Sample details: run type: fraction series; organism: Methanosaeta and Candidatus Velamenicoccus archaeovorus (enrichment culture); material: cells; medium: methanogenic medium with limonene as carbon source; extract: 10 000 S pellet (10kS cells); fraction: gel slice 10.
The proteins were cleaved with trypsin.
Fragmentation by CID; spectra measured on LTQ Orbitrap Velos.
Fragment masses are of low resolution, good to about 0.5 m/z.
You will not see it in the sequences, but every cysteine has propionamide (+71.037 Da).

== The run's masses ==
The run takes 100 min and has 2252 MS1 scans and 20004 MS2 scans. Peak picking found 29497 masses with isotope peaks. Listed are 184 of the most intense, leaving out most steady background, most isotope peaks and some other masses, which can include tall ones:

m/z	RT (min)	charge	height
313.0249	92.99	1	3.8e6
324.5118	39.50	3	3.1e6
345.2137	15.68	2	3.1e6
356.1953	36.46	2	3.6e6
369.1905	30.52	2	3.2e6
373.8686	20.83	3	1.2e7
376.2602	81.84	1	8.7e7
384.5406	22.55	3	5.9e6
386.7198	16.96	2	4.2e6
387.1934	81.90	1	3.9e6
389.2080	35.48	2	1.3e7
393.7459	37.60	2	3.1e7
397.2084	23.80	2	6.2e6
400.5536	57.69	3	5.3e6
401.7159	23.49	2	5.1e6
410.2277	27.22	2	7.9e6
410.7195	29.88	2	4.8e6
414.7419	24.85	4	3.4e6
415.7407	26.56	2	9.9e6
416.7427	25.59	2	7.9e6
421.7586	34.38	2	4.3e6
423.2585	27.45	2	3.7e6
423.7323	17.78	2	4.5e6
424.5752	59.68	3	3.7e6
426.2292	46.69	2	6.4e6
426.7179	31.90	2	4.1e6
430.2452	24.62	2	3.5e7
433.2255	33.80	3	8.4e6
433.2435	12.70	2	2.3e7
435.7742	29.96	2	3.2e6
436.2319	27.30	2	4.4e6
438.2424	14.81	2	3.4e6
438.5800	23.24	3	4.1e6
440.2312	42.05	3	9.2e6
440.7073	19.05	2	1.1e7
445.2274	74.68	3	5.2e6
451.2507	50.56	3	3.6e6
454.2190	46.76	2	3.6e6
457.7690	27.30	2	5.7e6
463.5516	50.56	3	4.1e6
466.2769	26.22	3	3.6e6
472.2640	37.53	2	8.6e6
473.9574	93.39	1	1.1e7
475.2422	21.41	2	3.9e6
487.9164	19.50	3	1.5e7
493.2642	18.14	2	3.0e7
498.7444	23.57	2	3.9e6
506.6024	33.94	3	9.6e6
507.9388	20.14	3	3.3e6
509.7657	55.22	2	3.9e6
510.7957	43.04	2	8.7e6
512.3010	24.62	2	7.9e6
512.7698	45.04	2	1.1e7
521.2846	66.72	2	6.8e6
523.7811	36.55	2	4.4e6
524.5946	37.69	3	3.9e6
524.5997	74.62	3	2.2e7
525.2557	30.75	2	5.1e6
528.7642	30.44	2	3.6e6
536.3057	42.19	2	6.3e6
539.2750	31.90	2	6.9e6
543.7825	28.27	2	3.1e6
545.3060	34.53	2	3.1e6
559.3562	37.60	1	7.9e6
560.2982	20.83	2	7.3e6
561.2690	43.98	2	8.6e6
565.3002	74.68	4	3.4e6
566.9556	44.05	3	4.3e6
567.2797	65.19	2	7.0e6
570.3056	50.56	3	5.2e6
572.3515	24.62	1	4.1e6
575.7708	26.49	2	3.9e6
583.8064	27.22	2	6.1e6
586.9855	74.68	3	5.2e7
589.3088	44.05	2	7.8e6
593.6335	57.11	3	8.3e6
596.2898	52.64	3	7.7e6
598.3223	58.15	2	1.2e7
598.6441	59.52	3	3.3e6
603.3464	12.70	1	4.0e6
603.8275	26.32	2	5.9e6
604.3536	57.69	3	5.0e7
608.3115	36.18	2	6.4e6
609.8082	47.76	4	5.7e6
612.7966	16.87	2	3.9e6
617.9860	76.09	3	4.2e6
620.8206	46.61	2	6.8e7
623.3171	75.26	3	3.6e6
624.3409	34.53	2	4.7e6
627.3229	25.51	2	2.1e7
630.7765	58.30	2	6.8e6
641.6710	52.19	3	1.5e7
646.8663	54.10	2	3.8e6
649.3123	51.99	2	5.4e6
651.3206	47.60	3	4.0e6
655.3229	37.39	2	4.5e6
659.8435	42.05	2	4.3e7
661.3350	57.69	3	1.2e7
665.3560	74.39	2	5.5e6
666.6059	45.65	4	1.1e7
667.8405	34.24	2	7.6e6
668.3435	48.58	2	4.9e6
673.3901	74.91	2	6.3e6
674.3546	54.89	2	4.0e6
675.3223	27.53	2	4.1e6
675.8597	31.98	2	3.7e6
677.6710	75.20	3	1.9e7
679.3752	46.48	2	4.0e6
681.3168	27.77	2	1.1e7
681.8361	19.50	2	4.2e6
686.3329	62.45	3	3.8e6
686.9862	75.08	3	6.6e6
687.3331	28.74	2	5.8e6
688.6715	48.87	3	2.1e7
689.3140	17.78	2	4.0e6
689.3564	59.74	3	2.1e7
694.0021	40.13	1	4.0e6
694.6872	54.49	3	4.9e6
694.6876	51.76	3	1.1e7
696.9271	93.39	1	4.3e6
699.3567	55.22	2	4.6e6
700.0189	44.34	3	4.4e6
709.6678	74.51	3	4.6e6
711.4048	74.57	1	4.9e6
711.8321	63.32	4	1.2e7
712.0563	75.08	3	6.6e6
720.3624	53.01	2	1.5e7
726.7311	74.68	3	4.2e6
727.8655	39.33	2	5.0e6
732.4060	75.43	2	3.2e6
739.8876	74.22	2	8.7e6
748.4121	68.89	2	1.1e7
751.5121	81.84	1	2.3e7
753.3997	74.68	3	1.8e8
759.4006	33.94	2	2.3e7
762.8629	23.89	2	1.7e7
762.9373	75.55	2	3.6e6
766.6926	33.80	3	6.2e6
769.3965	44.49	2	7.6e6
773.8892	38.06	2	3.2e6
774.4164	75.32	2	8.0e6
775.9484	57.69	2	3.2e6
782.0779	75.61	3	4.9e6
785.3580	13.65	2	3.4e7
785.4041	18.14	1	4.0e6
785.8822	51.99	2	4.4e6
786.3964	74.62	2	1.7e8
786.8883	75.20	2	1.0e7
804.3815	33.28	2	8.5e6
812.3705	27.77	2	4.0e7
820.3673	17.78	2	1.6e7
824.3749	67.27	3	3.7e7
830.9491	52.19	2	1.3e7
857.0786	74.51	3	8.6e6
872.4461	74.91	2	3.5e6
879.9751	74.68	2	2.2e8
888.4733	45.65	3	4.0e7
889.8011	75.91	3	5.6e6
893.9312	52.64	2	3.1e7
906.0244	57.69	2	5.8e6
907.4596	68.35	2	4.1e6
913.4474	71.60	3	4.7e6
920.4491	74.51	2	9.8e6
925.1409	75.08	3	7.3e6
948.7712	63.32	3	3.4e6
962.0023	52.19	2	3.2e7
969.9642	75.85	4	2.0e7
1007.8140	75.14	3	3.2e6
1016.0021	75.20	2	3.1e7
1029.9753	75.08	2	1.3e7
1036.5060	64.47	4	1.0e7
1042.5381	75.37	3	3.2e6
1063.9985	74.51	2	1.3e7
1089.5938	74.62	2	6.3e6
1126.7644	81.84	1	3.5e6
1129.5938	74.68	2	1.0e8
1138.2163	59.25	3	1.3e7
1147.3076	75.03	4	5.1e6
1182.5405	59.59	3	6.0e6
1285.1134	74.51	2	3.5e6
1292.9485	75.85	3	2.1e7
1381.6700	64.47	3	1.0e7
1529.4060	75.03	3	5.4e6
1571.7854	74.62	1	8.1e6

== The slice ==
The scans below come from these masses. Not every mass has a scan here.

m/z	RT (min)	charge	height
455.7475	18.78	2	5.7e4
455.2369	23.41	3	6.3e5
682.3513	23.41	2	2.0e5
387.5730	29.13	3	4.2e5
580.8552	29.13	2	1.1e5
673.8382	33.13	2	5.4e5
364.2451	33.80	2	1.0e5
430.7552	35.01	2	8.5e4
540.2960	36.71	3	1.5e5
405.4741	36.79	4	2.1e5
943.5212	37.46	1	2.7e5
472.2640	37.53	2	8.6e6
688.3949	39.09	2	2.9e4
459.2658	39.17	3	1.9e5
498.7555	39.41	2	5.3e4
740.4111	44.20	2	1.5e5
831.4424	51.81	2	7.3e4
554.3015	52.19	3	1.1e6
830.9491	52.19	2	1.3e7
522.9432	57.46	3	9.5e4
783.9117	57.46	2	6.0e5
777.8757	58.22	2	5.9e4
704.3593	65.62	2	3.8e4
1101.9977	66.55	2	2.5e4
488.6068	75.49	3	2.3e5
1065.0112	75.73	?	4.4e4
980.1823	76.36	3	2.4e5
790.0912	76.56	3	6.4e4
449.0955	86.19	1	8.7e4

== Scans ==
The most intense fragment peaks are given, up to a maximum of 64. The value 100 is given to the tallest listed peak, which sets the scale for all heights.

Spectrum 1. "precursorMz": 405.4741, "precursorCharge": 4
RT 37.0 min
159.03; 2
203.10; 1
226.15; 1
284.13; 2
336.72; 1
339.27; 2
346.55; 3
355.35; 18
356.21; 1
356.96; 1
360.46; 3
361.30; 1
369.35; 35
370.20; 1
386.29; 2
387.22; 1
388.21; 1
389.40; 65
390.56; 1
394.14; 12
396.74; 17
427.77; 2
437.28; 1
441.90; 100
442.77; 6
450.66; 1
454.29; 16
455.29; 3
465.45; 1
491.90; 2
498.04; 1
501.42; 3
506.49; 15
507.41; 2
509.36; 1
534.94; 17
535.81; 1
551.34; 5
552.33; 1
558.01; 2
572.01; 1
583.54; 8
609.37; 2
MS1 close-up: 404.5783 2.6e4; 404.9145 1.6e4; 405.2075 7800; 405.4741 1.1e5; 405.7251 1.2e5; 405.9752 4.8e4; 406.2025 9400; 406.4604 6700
Fragment ions: W immonium = 159.03 | b3 = 339.27 | b6++ = 369.35 | y7++ = 441.90 | b4 = 454.29 | b4 iso1 = 455.29 | y8++ = 534.94 | b5 = 551.34 | b5 iso1 = 552.33 | y9++ = 583.54
Rank 1: KPIDPWGRPYVYK, probability 0.99

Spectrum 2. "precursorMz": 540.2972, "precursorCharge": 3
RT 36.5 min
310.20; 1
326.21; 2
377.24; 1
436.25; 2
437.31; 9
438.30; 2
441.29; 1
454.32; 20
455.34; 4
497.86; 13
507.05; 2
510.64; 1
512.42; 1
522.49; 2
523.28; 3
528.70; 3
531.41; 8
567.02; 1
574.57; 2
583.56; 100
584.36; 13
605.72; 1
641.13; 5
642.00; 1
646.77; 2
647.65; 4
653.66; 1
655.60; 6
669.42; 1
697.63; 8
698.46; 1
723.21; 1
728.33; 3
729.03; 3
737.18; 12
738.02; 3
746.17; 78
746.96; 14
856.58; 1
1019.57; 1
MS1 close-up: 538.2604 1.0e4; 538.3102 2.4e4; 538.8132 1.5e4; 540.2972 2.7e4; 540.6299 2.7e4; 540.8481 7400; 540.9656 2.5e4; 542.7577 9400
Fragment ions: b4-H2O = 436.25 | b4-NH3 or b11+++ = 437.31 | b4 = 454.32 | b4 iso1 = 455.34 | y12+++ = 497.86 | a5 = 523.28 | y9++ = 583.56 | y10++ = 641.13 | b11++ = 655.60 | y11++ = 697.63 | y12++ = 746.17
Rank 1: KPIDPWGRPYVYK, probability 0.99

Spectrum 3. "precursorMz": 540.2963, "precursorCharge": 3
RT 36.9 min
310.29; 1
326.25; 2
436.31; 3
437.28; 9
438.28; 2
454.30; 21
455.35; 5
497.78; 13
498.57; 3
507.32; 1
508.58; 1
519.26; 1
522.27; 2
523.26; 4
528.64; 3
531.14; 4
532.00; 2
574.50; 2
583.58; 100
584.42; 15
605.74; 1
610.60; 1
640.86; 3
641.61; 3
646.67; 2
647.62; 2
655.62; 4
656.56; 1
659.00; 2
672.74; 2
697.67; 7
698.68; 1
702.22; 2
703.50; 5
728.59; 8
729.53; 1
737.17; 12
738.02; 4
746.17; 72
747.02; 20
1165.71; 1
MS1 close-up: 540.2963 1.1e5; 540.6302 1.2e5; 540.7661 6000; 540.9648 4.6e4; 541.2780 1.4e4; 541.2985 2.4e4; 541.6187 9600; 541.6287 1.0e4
Same precursor as scan 2 and at about the same time. Recurring here: that scan's b4, b11++, y9++, y10++, y11++, y12++ and y12+++.
Fragment ions: b4-H2O = 436.31 | b4-NH3 or b11+++ = 437.28 | b4 = 454.30 | b4 iso1 = 455.35 | y12+++ = 497.78 | a5 = 523.26 | y9++ = 583.58 | y10++ = 640.86 | b11++ = 655.62 | y11++ = 697.67 | y12++ = 746.17 | y9 = 1165.71
Rank 1: KPIDPWGRPYVYK, probability 0.99

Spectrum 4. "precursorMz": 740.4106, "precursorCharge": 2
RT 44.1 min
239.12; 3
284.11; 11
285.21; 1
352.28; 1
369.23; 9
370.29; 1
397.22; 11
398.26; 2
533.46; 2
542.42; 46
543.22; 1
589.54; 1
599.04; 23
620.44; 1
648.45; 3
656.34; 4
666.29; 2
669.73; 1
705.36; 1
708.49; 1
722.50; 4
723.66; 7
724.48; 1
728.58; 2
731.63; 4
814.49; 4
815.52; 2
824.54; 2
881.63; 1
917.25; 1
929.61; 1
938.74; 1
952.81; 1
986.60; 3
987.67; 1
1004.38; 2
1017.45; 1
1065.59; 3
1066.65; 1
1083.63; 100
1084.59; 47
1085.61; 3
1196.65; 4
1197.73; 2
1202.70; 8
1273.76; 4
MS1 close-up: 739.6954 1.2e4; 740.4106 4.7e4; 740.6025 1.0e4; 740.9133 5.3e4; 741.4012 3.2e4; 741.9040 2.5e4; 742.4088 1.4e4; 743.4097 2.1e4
Fragment ions: b3 = 284.11 | a4 = 369.23 | b4 = 397.22 | b4 iso1 = 398.26 | y11++ = 542.42 | y12++ = 599.04 | y6 = 656.34 | precursor-H2O++ = 731.63 | y8 = 814.49 | y8 iso1 = 815.52 | y10 = 986.60 | y10 iso1 = 987.67 | y11-H2O = 1065.59 | y11-H2O iso1 = 1066.65 | y11 = 1083.63 | y11 iso1 = 1084.59 | y12 = 1196.65 | y12 iso1 = 1197.73
Rank 1: IAVIPGDGTGPEVVR, probability 0.99

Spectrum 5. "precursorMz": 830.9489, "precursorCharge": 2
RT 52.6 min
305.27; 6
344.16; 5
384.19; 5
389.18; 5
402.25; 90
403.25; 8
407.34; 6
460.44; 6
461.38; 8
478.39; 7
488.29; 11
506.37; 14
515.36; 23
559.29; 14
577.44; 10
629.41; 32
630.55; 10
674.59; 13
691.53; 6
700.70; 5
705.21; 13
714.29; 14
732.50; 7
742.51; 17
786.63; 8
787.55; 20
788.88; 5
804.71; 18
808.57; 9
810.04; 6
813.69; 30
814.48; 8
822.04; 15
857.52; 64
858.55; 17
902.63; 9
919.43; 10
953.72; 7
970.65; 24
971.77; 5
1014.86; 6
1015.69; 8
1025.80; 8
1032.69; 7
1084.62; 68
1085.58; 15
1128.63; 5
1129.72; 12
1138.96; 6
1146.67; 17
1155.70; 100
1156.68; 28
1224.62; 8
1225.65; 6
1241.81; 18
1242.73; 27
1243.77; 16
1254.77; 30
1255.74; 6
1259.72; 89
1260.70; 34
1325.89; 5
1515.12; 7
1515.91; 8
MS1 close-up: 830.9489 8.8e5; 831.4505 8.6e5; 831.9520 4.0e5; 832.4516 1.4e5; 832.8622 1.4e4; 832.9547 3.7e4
Fragment ions: y3 = 305.27 | y4-H2O = 384.19 | b4-H2O = 389.18 | y4 = 402.25 | y4 iso1 = 403.25 | b4 = 407.34 | a5 = 478.39 | b5-H2O = 488.29 | b5 = 506.37 | y5 = 515.36 | b6-H2O = 559.29 | b6 = 577.44 | y6 = 629.41 | y6 iso1 = 630.55 | b7 = 691.53 | y14++ = 714.29 | y7 = 742.51 | b8-NH3 = 787.55 | precursor-H2O++ = 822.04 | y8 = 857.52 | y8 iso1 = 858.55 | b9 = 919.43 | y9-NH3 = 953.72 | y9 = 970.65 | y9 iso1 = 971.77 | b10 = 1032.69 | y10 = 1084.62 | y10 iso1 = 1085.58 | b11-H2O = 1128.63 | b11 = 1146.67 | y11 = 1155.70 | y11 iso1 = 1156.68 | b12-NH3 = 1242.73 | b12-NH3 iso1 = 1243.77 | y12 = 1254.77 | y12 iso1 = 1255.74 | b12 = 1259.72 | b12 iso1 = 1260.70 | y13 = 1325.89
Rank 1: YATAVANLDLNLPSAK, probability 0.99

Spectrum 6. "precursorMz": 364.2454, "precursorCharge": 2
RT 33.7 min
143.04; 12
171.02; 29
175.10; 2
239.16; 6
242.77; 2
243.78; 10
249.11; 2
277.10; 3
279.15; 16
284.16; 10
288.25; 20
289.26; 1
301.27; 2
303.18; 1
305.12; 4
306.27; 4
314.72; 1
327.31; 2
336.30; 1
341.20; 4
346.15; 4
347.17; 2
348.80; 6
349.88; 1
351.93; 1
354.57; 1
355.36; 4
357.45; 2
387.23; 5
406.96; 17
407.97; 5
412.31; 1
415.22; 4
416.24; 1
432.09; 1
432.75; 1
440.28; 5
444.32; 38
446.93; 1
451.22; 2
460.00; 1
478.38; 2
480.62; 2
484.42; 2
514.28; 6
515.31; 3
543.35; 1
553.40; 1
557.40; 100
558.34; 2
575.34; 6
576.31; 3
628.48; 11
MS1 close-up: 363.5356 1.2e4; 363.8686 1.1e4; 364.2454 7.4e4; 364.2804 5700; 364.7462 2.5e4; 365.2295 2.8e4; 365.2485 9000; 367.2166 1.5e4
Fragment ions: a2 = 143.04 | b2 = 171.02 | y5++ = 279.15 | b3 = 284.16 | y2 = 288.25 | b4 = 341.20 | precursor-H2O++ = 355.36 | y3 = 387.23 | b5 = 440.28 | y4 = 444.32 | y5 = 557.40 | y5 iso1 = 558.34 | y6 = 628.48
Rank 1: VALGVLR, probability 0.99

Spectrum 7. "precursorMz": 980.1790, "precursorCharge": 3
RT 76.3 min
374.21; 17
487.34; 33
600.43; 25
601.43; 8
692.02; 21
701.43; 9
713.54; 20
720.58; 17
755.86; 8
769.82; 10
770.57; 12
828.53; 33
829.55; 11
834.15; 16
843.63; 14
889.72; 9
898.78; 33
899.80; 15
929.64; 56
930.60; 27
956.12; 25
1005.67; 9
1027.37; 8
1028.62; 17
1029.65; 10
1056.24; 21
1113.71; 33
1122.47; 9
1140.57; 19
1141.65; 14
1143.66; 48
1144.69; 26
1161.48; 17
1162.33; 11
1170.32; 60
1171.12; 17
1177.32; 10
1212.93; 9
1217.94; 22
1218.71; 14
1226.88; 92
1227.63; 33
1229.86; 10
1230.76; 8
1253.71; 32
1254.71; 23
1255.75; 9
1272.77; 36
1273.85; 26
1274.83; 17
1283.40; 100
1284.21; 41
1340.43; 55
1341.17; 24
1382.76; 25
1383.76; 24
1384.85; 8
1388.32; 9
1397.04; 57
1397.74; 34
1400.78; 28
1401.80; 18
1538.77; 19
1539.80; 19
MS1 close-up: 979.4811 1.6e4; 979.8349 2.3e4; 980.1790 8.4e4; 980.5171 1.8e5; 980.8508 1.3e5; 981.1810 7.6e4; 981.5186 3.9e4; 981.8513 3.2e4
Fragment ions: y3 = 374.21 | y4 = 487.34 | y5 = 600.43 | y5 iso1 = 601.43 | b12++ = 692.02 | y6 = 713.54 | b13++ = 720.58 | b14++ or y14-H2O++ = 769.82 | y7 = 828.53 | y7 iso1 = 829.55 | b15++ = 834.15 | y15++ = 843.63 | b16++ = 898.78 | y8 = 929.64 | y8 iso1 = 930.60 | b17++ = 956.12 | b18++ = 1005.67 | y9 = 1028.62 | y9 iso1 = 1029.65 | b19++ = 1056.24 | b20++ = 1113.71 | b10 = 1140.57 | b10 iso1 = 1141.65 | y10 = 1143.66 | y10 iso1 = 1144.69 | b21++ = 1170.32 | b22++ = 1226.88 | b11 = 1253.71 | y11 = 1272.77 | y11 iso1 = 1273.85 | b23++ = 1283.40 | b24++ = 1340.43 | b12 = 1382.76 | b25++ = 1397.04 | y12 = 1400.78 | y12 iso1 = 1401.80 | b14 = 1538.77 | y14-NH3 = 1539.80
Rank 1: IENVLHEFSAIEGVQEDVTDIILNIK, probability 0.90

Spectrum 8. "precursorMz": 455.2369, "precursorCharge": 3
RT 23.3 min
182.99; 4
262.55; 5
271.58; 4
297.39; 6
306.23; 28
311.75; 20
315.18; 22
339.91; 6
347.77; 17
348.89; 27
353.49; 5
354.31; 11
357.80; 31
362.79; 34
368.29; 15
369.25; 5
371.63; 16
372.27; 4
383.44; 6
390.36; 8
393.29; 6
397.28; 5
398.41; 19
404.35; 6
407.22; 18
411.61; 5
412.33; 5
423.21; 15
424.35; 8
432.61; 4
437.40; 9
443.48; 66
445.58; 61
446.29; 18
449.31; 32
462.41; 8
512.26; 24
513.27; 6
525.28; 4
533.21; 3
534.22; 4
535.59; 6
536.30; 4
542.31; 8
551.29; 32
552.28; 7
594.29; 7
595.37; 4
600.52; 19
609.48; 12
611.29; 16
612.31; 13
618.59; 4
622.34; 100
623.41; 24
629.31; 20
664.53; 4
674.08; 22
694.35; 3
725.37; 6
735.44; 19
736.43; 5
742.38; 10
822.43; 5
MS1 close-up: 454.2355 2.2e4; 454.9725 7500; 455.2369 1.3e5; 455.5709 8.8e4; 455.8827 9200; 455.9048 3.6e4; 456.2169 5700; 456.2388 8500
Fragment ions: b5-H2O++ = 306.23 | y5++ = 311.75 | b5++ = 315.18 | b6-H2O++ = 362.79 | y6++ = 368.29 | b6++ = 371.63 | b7-H2O++ = 398.41 | b7++ = 407.22 | y3 = 423.21 | precursor-H2O+++ = 449.31 | b4-NH3 = 525.28 | y4-NH3 = 534.22 | b4 = 542.31 | y4 = 551.29 | y4 iso1 = 552.28 | b10-H2O++ = 600.52 | b10++ or y10-H2O++ = 609.48 | b5-H2O = 611.29 | y5 = 622.34 | y5 iso1 = 623.41 | b5 = 629.31 | b6-NH3 = 725.37 | y6 = 735.44 | y6 iso1 = 736.43 | b6 = 742.38 | y7 = 822.43
Rank 1: QRQESIAQFEK, probability 0.99

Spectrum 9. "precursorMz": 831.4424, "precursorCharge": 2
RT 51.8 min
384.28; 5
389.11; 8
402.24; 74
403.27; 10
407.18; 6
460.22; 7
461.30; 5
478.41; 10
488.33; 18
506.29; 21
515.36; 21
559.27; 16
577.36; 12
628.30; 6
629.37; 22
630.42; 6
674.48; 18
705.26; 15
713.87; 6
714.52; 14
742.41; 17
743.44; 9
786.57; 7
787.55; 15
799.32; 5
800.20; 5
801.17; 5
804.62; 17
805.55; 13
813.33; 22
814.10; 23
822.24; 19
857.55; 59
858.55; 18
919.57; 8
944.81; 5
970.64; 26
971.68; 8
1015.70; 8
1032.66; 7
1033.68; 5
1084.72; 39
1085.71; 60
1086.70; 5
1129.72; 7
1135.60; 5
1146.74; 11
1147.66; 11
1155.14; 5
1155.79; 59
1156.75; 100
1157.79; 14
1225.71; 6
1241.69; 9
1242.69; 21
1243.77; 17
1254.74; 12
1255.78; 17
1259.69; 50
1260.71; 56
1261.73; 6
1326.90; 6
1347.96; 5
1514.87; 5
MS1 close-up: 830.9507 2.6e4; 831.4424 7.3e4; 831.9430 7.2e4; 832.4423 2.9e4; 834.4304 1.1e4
Fragment ions: y4-H2O = 384.28 | b4-H2O = 389.11 | y4 = 402.24 | y4 iso1 = 403.27 | b4 = 407.18 | b5-H2O = 488.33 | b5 = 506.29 | y5 = 515.36 | b6-H2O = 559.27 | b6 = 577.36 | y6 = 629.37 | y6 iso1 = 630.42 | b7-NH3 = 674.48 | y14++ = 713.87 | y7 = 742.41 | y7 iso1 = 743.44 | b8-H2O = 786.57 | precursor-H2O++ = 822.24 | y8 = 857.55 | y8 iso1 = 858.55 | b9 = 919.57 | y9 = 970.64 | y9 iso1 = 971.68 | b10 = 1032.66 | b10 iso1 = 1033.68 | y10 = 1084.72 | b11-NH3 = 1129.72 | b11 = 1146.74 | y11 = 1155.79 | b12-H2O = 1241.69 | b12-NH3 = 1242.69 | b12-NH3 iso1 = 1243.77 | y12 = 1254.74 | b12 = 1259.69 | b15 = 1514.87
Rank 1: YATAVANLDLNLPSAK at M+1, probability 0.35; alternatively YATAVAN[Deamidated]LDLNLPSAK, probability 0.30; alternatively YATAVANLDLN[Deamidated]LPSAK, probability 0.25

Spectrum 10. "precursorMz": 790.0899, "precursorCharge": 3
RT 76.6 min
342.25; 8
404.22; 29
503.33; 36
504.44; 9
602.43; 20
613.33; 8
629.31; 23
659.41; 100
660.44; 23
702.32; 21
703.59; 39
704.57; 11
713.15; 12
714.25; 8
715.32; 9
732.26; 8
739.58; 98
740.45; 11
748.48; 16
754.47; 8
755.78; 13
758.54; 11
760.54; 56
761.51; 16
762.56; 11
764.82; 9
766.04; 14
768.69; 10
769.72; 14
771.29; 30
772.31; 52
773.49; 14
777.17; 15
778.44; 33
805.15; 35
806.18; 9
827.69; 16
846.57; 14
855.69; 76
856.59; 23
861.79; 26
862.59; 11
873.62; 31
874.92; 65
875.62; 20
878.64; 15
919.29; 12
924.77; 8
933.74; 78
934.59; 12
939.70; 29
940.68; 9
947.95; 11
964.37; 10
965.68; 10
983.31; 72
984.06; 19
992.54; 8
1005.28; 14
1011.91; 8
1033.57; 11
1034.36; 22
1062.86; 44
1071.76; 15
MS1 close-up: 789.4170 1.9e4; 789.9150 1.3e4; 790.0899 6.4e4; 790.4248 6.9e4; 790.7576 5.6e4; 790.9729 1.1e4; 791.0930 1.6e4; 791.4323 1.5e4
Fragment ions: b3 = 342.25 | y3 = 404.22 | y4 = 503.33 | y4 iso1 = 504.44 | y5 = 602.43 | b6 = 629.31 | y6 = 659.41 | y6 iso1 = 660.44 | b13++ = 713.15 | b14-H2O++ = 739.58 | b14++ = 748.48 | y7 = 760.54 | y7 iso1 = 761.51 | b15++ = 805.15 | b16-H2O++ = 846.57 | b16++ = 855.69 | y8 = 873.62 | b17-H2O++ = 874.92 | b18++ = 933.74 | b19++ = 983.31 | b9 = 992.54 | b20++ = 1033.57 | y20++ = 1071.76
Rank 1: LLDMGVESFFLATALTGVVTQR, probability 0.99

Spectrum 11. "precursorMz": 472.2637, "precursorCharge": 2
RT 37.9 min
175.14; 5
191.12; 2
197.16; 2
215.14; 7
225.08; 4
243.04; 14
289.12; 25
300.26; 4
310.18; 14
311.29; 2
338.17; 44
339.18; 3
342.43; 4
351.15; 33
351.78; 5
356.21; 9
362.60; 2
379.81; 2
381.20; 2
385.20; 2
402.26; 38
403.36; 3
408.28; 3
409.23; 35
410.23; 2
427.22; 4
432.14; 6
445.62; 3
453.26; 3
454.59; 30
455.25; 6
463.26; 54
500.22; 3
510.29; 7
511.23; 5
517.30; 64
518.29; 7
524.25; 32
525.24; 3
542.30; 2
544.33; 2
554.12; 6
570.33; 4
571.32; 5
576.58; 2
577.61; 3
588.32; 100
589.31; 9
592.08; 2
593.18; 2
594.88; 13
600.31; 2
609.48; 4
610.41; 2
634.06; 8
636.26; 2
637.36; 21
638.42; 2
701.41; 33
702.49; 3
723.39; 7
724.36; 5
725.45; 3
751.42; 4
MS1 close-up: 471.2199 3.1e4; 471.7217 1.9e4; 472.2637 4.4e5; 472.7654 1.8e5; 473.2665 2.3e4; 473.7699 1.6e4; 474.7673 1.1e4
Fragment ions: y1 = 175.14 | a2 = 215.14 | b2-H2O = 225.08 | b2 = 243.04 | y2 = 289.12 | b3-H2O = 338.17 | y6++ = 351.15 | b3 = 356.21 | y3 = 402.26 | y3 iso1 = 403.36 | b4-H2O = 409.23 | b4 = 427.22 | precursor-H2O++ = 463.26 | y4-NH3 = 500.22 | y4 = 517.30 | y4 iso1 = 518.29 | b5-H2O = 524.25 | b5-H2O iso1 = 525.24 | b5 = 542.30 | y5-H2O = 570.33 | y5-NH3 = 571.32 | y5 = 588.32 | y5 iso1 = 589.31 | b6-H2O = 637.36 | b6-H2O iso1 = 638.42 | y6 = 701.41 | y6 iso1 = 702.49 | b7-H2O = 751.42
Rank 1: ELIADLNR, probability 0.99

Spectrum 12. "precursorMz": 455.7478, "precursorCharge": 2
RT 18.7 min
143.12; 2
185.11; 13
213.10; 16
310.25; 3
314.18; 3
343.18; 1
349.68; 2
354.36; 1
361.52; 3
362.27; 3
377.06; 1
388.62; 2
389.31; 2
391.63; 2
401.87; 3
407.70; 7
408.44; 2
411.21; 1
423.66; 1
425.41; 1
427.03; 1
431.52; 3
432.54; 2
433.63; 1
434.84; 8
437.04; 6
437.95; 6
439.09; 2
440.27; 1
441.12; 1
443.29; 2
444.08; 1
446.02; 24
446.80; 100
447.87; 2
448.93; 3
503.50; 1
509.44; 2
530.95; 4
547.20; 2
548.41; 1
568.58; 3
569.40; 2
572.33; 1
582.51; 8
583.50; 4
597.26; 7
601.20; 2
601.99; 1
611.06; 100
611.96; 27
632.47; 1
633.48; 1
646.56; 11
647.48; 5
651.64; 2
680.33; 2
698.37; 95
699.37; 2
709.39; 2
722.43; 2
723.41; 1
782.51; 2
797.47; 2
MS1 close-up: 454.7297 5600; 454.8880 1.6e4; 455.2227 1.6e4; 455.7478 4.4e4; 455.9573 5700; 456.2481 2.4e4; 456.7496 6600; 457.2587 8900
Fragment ions: a2 = 185.11 | b2 = 213.10 | y2 = 310.25 | b3 = 314.18 | precursor-H2O++ = 446.80 | y5 = 597.26 | y6-H2O = 680.33 | y6 = 698.37 | y6 iso1 = 699.37
Rank 1: LVTGTEYK, probability 0.95

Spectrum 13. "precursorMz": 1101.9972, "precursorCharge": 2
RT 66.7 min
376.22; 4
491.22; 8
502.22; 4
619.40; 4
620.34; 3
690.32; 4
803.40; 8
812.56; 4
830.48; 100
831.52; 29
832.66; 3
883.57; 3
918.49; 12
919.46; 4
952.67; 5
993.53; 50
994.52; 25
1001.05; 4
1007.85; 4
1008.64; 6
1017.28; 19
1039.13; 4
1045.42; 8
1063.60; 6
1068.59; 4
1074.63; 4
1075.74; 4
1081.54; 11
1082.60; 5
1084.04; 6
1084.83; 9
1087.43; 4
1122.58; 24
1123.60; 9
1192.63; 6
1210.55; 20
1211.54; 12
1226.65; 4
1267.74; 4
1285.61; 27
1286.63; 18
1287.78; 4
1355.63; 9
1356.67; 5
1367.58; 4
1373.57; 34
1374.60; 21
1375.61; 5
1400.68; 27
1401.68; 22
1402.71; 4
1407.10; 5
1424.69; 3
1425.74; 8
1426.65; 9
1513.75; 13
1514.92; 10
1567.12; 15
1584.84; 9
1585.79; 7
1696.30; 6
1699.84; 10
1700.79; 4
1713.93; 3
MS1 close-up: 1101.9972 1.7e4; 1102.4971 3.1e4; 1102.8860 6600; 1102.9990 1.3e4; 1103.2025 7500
Fragment ions: y4 = 376.22 | y5 = 491.22 | b6 = 619.40 | y6 = 620.34 | b7 = 690.32 | b8 = 803.40 | y8-H2O = 812.56 | y8 = 830.48 | y8 iso1 = 831.52 | b9 = 918.49 | b9 iso1 = 919.46 | y17++ = 952.67 | y9 = 993.53 | y9 iso1 = 994.52 | y18++ = 1017.28 | b10-H2O = 1063.60 | b10 = 1081.54 | b10 iso1 = 1082.60 | y10 = 1122.58 | y10 iso1 = 1123.60 | b11-H2O = 1192.63 | b11 = 1210.55 | b11 iso1 = 1211.54 | y11-H2O = 1267.74 | y11 = 1285.61 | y11 iso1 = 1286.63 | b12-H2O = 1355.63 | b12 = 1373.57 | b12 iso1 = 1374.60 | y12 = 1400.68 | y12 iso1 = 1401.68 | y13 = 1513.75 | y13 iso1 = 1514.92 | y14 = 1584.84 | y14 iso1 = 1585.79 | y15 = 1699.84 | y15 iso1 = 1700.79
Rank 1: AVEGFDALDYEYPLEDGSGR, probability 0.99

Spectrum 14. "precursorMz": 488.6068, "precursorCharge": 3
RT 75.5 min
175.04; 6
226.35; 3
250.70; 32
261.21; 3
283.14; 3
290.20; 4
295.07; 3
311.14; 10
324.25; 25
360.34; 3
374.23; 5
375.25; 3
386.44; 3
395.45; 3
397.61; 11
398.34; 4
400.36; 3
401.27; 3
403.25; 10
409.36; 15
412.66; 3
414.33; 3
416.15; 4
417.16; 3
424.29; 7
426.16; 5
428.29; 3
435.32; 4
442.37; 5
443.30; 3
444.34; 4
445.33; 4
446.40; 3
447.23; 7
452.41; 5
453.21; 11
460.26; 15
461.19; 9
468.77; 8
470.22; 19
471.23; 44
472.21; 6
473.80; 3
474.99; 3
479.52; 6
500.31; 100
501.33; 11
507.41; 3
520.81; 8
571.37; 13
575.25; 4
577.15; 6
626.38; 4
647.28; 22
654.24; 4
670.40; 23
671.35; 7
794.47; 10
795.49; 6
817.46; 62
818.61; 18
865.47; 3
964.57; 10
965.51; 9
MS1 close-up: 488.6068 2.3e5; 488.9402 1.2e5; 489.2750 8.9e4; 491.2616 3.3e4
Fragment ions: y4++ = 250.70 | y2 = 290.20 | b4 = 311.14 | y5++ = 324.25 | y6++ = 397.61 | y3 = 403.25 | b8++ = 409.36 | b5 = 424.29 | y7++ = 447.23 | y4 = 500.31 | y4 iso1 = 501.33 | y8++ = 520.81 | b6 = 571.37 | y5 = 647.28 | b7 = 670.40 | b7 iso1 = 671.35 | y6 = 794.47 | y6 iso1 = 795.49 | b8 = 817.46 | b8 iso1 = 818.61 | b9 = 964.57
Rank 1: GPGVIFVFFPIDR, probability 0.99

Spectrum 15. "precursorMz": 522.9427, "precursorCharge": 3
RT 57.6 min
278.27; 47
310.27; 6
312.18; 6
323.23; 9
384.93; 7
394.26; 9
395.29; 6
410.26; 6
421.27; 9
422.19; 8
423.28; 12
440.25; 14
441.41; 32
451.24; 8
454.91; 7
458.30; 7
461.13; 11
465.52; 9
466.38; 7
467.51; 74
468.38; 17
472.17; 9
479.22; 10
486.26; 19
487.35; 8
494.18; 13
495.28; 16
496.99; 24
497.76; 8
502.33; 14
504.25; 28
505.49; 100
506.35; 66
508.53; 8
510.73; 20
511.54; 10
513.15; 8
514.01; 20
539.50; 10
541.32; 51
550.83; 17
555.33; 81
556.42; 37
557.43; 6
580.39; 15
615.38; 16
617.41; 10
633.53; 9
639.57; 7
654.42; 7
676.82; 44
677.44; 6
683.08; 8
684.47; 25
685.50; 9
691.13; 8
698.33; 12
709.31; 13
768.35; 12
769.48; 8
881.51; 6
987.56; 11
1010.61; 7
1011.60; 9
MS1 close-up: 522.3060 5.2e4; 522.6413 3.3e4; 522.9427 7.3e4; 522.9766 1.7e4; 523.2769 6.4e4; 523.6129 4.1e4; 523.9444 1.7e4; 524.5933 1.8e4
Fragment ions: b8++ = 394.26 | y7-H2O++ = 410.26 | a5 = 458.30 | y8++ or y3 = 467.51 | b5 = 486.26 | b5 iso1 = 487.35 | b10++ = 494.18 | y9++ = 541.32 | b11++ = 550.83 | y4 = 580.39 | b6-H2O = 615.38 | b6 = 633.53 | y12++ = 676.82 | y5 = 709.31 | b10 = 987.56
Rank 1: TITAVFPGAEIYER, probability 0.90

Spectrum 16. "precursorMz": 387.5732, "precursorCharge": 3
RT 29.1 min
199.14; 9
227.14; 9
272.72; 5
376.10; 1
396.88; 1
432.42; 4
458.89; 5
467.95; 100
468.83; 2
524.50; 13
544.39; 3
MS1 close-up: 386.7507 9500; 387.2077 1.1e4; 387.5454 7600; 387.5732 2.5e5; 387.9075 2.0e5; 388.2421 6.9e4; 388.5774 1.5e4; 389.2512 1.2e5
Fragment ions: a2 = 199.14 | b2 = 227.14 | y5++ = 272.72 | y8++ = 432.42 | y9-H2O++ = 458.89 | y9++ = 467.95 | y10++ = 524.50 | y5 = 544.39
Rank 1: LLAATFPATKK, probability 0.99

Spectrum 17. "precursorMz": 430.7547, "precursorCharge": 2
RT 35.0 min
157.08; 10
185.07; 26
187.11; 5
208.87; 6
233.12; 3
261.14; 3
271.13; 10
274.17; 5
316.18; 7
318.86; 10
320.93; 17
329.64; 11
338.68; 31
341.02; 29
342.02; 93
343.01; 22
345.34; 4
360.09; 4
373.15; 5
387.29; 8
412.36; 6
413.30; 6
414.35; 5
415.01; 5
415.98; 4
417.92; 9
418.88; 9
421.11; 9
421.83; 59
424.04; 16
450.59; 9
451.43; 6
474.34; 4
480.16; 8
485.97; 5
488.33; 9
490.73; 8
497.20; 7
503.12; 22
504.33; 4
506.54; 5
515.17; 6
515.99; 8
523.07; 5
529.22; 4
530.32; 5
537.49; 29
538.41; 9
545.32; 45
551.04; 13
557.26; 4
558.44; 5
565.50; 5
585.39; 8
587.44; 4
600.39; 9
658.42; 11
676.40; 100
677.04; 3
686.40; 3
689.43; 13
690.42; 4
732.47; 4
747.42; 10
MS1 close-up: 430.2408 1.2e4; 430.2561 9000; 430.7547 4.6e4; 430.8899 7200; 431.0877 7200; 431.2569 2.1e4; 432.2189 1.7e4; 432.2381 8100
Fragment ions: a2 or y1-H2O = 157.08 | b2 = 185.07 | y2 = 274.17 | b3 = 316.18 | y6++ = 338.68 | b4 = 373.15 | y3 = 387.29 | precursor-H2O++ = 421.83 | b5 = 474.34 | y4 = 488.33 | y5 = 545.32 | b6 = 587.44 | y6-H2O or a7 = 658.42 | y6 = 676.40 | b7 = 686.40 | y7 = 747.42
Rank 1: LAMGTLVR, probability 0.98

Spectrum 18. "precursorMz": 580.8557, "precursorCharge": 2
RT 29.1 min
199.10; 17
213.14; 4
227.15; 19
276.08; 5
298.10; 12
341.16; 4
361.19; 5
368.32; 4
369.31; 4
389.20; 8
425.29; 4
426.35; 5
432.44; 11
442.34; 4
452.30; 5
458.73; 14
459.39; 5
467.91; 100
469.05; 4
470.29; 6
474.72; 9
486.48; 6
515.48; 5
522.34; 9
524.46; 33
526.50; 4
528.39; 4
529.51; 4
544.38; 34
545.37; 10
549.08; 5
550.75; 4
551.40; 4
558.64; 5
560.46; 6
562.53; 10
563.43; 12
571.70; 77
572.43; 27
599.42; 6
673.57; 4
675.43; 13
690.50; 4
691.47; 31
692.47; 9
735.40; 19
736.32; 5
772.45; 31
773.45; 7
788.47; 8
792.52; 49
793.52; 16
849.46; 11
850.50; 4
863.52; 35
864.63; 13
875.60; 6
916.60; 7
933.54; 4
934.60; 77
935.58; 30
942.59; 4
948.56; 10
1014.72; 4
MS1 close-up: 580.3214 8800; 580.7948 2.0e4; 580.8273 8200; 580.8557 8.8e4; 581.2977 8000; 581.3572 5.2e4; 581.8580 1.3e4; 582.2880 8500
Same neutral mass as scan 16, at another charge and at about the same time. The peaks in common include that scan's b2, y5, y8++, y9++ and y10++.
Fragment ions: a2 = 199.10 | b2 = 227.15 | b3 = 298.10 | b4 = 369.31 | y8++ = 432.44 | a5 = 442.34 | b5-H2O = 452.30 | y9++ = 467.91 | b5 = 470.29 | y10++ = 524.46 | y5 = 544.38 | y5 iso1 = 545.37 | precursor-H2O++ = 571.70 | b6-H2O = 599.42 | y6 = 691.47 | y6 iso1 = 692.47 | y7 = 792.52 | y7 iso1 = 793.52 | y8 = 863.52 | y8 iso1 = 864.63 | y9-H2O = 916.60 | y9 = 934.60 | y9 iso1 = 935.58 | b10 = 1014.72
Rank 1: LLAATFPATKK, probability 0.99

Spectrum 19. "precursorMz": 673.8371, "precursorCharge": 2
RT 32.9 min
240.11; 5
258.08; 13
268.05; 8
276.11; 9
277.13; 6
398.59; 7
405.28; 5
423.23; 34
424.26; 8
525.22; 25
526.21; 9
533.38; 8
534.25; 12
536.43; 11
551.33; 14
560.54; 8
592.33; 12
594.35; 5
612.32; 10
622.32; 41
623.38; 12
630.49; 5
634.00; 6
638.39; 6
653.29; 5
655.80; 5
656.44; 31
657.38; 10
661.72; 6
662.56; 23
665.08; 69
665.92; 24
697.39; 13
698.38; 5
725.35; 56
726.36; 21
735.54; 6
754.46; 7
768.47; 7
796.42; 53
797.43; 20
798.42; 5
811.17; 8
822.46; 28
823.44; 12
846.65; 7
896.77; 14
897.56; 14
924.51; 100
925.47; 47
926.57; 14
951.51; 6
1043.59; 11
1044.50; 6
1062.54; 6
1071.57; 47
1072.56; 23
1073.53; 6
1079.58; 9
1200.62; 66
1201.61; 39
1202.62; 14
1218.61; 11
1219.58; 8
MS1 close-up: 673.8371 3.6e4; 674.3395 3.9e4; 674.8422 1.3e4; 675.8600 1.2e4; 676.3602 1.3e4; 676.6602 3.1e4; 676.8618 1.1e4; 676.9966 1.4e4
Relative to scan 8, this peptide measures about 17.03 Da lighter. Shared peaks include that scan's y3, y4, y5, y6 and y7. Moved by the same mass: scan 8's b4 to 525.22, b5 to 612.32, b6 to 725.35.
Fragment ions: a2 = 240.11 | y2-H2O = 258.08 | b2 = 268.05 | y2 = 276.11 | y3-H2O = 405.28 | y3 = 423.23 | y3 iso1 = 424.26 | b4 = 525.22 | b4 iso1 = 526.21 | y4-H2O = 533.38 | y4-NH3 = 534.25 | b9++ = 536.43 | y4 = 551.33 | b5-H2O = 594.35 | b5 = 612.32 | y5 = 622.32 | y5 iso1 = 623.38 | precursor-H2O++ = 665.08 | a6 = 697.39 | b6 = 725.35 | b6 iso1 = 726.36 | y6 = 735.54 | a7 = 768.47 | b7 = 796.42 | b7 iso1 = 797.43 | y7 = 822.46 | y7 iso1 = 823.44 | b8 = 924.51 | b8 iso1 = 925.47 | y8 = 951.51 | a9 = 1043.59 | y9-NH3 = 1062.54 | b9 = 1071.57 | b9 iso1 = 1072.56 | y9 = 1079.58 | b10 = 1200.62 | b10 iso1 = 1201.61 | y10-NH3 = 1218.61 | y10-NH3 iso1 = 1219.58
Rank 1: [Gln->pyro-Glu]-QRQESIAQFEK, probability 0.99

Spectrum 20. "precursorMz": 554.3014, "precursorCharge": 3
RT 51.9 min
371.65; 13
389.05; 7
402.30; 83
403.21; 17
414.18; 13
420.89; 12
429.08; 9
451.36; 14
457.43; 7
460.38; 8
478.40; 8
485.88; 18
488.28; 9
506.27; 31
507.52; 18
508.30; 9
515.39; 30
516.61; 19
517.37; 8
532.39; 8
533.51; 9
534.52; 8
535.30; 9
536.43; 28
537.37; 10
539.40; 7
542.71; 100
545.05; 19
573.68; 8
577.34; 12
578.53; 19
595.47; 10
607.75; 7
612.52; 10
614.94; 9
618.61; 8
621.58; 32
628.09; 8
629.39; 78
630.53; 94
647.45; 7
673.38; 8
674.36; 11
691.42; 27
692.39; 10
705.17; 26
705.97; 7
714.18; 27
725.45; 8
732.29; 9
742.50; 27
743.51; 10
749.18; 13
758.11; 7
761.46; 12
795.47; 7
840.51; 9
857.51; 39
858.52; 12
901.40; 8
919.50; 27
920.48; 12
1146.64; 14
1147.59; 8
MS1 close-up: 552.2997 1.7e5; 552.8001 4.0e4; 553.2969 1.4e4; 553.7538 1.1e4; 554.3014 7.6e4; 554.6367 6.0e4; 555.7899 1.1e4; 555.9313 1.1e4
The same neutral mass as scan 5, at another charge. Recurring here: scan 5's b9, b11, y4, y5, y6, y7, y8 and y14++.
Fragment ions: y4 = 402.30 | y4 iso1 = 403.21 | b9-H2O++ = 451.36 | b9++ = 460.38 | a5 = 478.40 | y9++ = 485.88 | b5-H2O = 488.28 | b5 = 506.27 | y5 = 515.39 | y10++ = 542.71 | b6 = 577.34 | y11++ = 578.53 | b12-H2O++ = 621.58 | y12++ = 628.09 | y6 = 629.39 | b12++ = 630.53 | b7-H2O = 673.38 | b7-NH3 = 674.36 | b7 = 691.42 | b7 iso1 = 692.39 | y14++ = 714.18 | y7-NH3 = 725.45 | y7 = 742.50 | y7 iso1 = 743.51 | b15++ = 758.11 | y8-NH3 = 840.51 | y8 = 857.51 | y8 iso1 = 858.52 | b9 = 919.50 | b9 iso1 = 920.48 | b11 = 1146.64 | b11 iso1 = 1147.59
Rank 1: YATAVANLDLNLPSAK, probability 0.99

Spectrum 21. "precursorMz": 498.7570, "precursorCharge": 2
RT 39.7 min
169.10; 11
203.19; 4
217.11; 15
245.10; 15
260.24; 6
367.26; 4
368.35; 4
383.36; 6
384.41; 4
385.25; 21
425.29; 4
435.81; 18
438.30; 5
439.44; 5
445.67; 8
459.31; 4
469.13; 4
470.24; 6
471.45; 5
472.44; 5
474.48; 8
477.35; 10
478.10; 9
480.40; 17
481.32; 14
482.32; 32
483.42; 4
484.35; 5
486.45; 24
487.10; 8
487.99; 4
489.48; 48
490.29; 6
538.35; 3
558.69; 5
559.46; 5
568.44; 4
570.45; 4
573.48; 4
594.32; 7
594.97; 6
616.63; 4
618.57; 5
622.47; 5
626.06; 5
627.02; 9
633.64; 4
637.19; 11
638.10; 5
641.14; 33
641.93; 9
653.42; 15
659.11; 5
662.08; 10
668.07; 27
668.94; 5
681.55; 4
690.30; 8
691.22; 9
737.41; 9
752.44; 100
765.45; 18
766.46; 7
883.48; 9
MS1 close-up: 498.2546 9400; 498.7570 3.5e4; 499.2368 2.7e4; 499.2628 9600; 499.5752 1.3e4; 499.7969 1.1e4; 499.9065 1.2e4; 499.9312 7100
Fragment ions: a2 = 217.11 | b2 = 245.10 | y2 = 260.24 | b4 = 459.31 | precursor-H2O++ = 489.48 | y4 = 538.35 | a5 = 594.32 | b5 = 622.47 | y5 = 653.42 | b6 = 737.41 | y6 = 752.44 | y7 = 883.48
Rank 1: IMVDYDIK, probability 0.95

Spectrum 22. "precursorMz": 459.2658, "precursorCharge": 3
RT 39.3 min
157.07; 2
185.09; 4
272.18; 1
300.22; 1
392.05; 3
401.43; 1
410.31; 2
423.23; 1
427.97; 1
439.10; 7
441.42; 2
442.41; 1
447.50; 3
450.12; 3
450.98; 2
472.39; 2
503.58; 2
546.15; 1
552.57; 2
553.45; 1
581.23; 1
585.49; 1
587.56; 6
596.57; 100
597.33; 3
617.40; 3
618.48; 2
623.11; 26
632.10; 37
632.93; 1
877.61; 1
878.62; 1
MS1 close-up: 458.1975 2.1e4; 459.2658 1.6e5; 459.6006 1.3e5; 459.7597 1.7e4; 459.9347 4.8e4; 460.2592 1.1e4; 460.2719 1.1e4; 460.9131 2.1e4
Fragment ions: a2 = 157.07 | b2 = 185.09 | y8++ = 503.58 | y4 = 552.57 | y4 iso1 = 553.45 | y10-H2O++ = 587.56 | y10++ or b6 = 596.57 | y11-H2O++ = 623.11 | y11++ = 632.10
Rank 1: IASVKPVEEYLK, probability 0.99

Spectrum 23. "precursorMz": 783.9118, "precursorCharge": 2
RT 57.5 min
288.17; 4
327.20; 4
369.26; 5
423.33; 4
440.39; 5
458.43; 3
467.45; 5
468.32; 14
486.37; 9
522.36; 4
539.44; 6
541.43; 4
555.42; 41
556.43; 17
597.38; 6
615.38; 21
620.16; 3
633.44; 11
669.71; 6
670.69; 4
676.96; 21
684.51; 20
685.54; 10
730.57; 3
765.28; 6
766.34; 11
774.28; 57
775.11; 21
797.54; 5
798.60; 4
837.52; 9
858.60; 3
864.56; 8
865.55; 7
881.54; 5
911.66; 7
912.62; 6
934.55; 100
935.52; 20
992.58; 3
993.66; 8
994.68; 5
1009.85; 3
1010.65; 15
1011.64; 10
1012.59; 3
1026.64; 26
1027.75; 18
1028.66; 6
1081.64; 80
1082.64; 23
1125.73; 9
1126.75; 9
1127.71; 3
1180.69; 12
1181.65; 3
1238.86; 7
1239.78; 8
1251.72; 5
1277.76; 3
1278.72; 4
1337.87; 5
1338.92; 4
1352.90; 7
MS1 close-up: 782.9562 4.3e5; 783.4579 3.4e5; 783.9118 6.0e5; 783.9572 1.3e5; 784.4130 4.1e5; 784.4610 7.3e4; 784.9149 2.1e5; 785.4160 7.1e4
The same neutral mass as scan 15, in a different charge state and at about the same time. The peaks in common include scan 15's b5, b6, y9++ and y12++.
Fragment ions: a3 = 288.17 | b4-H2O = 369.26 | a5 = 458.43 | y3 = 467.45 | b5-H2O = 468.32 | b5 = 486.37 | y9++ = 541.43 | b6-H2O = 615.38 | b6 = 633.44 | y12++ = 676.96 | b7 = 730.57 | y7 = 837.52 | b9 = 858.60 | y8 = 934.55 | y8 iso1 = 935.52 | y9 = 1081.64 | y10 = 1180.69 | y10 iso1 = 1181.65 | y11 = 1251.72 | y12 = 1352.90
Rank 1: TITAVFPGAEIYER, probability 0.99

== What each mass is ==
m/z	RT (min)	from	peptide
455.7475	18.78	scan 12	LVTGTEYK
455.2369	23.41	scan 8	QRQESIAQFEK
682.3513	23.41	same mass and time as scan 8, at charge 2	QRQESIAQFEK
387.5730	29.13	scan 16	LLAATFPATKK
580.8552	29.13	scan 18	LLAATFPATKK
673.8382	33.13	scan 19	[Gln->pyro-Glu]-QRQESIAQFEK
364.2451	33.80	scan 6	VALGVLR
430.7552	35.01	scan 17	LAMGTLVR
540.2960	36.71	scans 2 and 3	KPIDPWGRPYVYK
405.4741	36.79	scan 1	KPIDPWGRPYVYK
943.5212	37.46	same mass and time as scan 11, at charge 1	ELIADLNR
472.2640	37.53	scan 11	ELIADLNR
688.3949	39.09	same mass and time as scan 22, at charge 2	IASVKPVEEYLK
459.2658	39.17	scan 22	IASVKPVEEYLK
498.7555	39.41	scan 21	IMVDYDIK
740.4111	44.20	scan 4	IAVIPGDGTGPEVVR
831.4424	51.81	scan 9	YATAVANLDLNLPSAK at M+1 (modification uncertain)
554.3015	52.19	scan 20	YATAVANLDLNLPSAK
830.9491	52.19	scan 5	YATAVANLDLNLPSAK
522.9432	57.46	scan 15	TITAVFPGAEIYER
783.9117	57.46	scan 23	TITAVFPGAEIYER
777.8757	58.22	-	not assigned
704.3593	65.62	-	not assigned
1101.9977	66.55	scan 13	AVEGFDALDYEYPLEDGSGR
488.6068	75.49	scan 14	GPGVIFVFFPIDR
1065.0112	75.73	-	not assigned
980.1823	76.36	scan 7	IENVLHEFSAIEGVQEDVTDIILNIK
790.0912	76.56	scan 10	LLDMGVESFFLATALTGVVTQR
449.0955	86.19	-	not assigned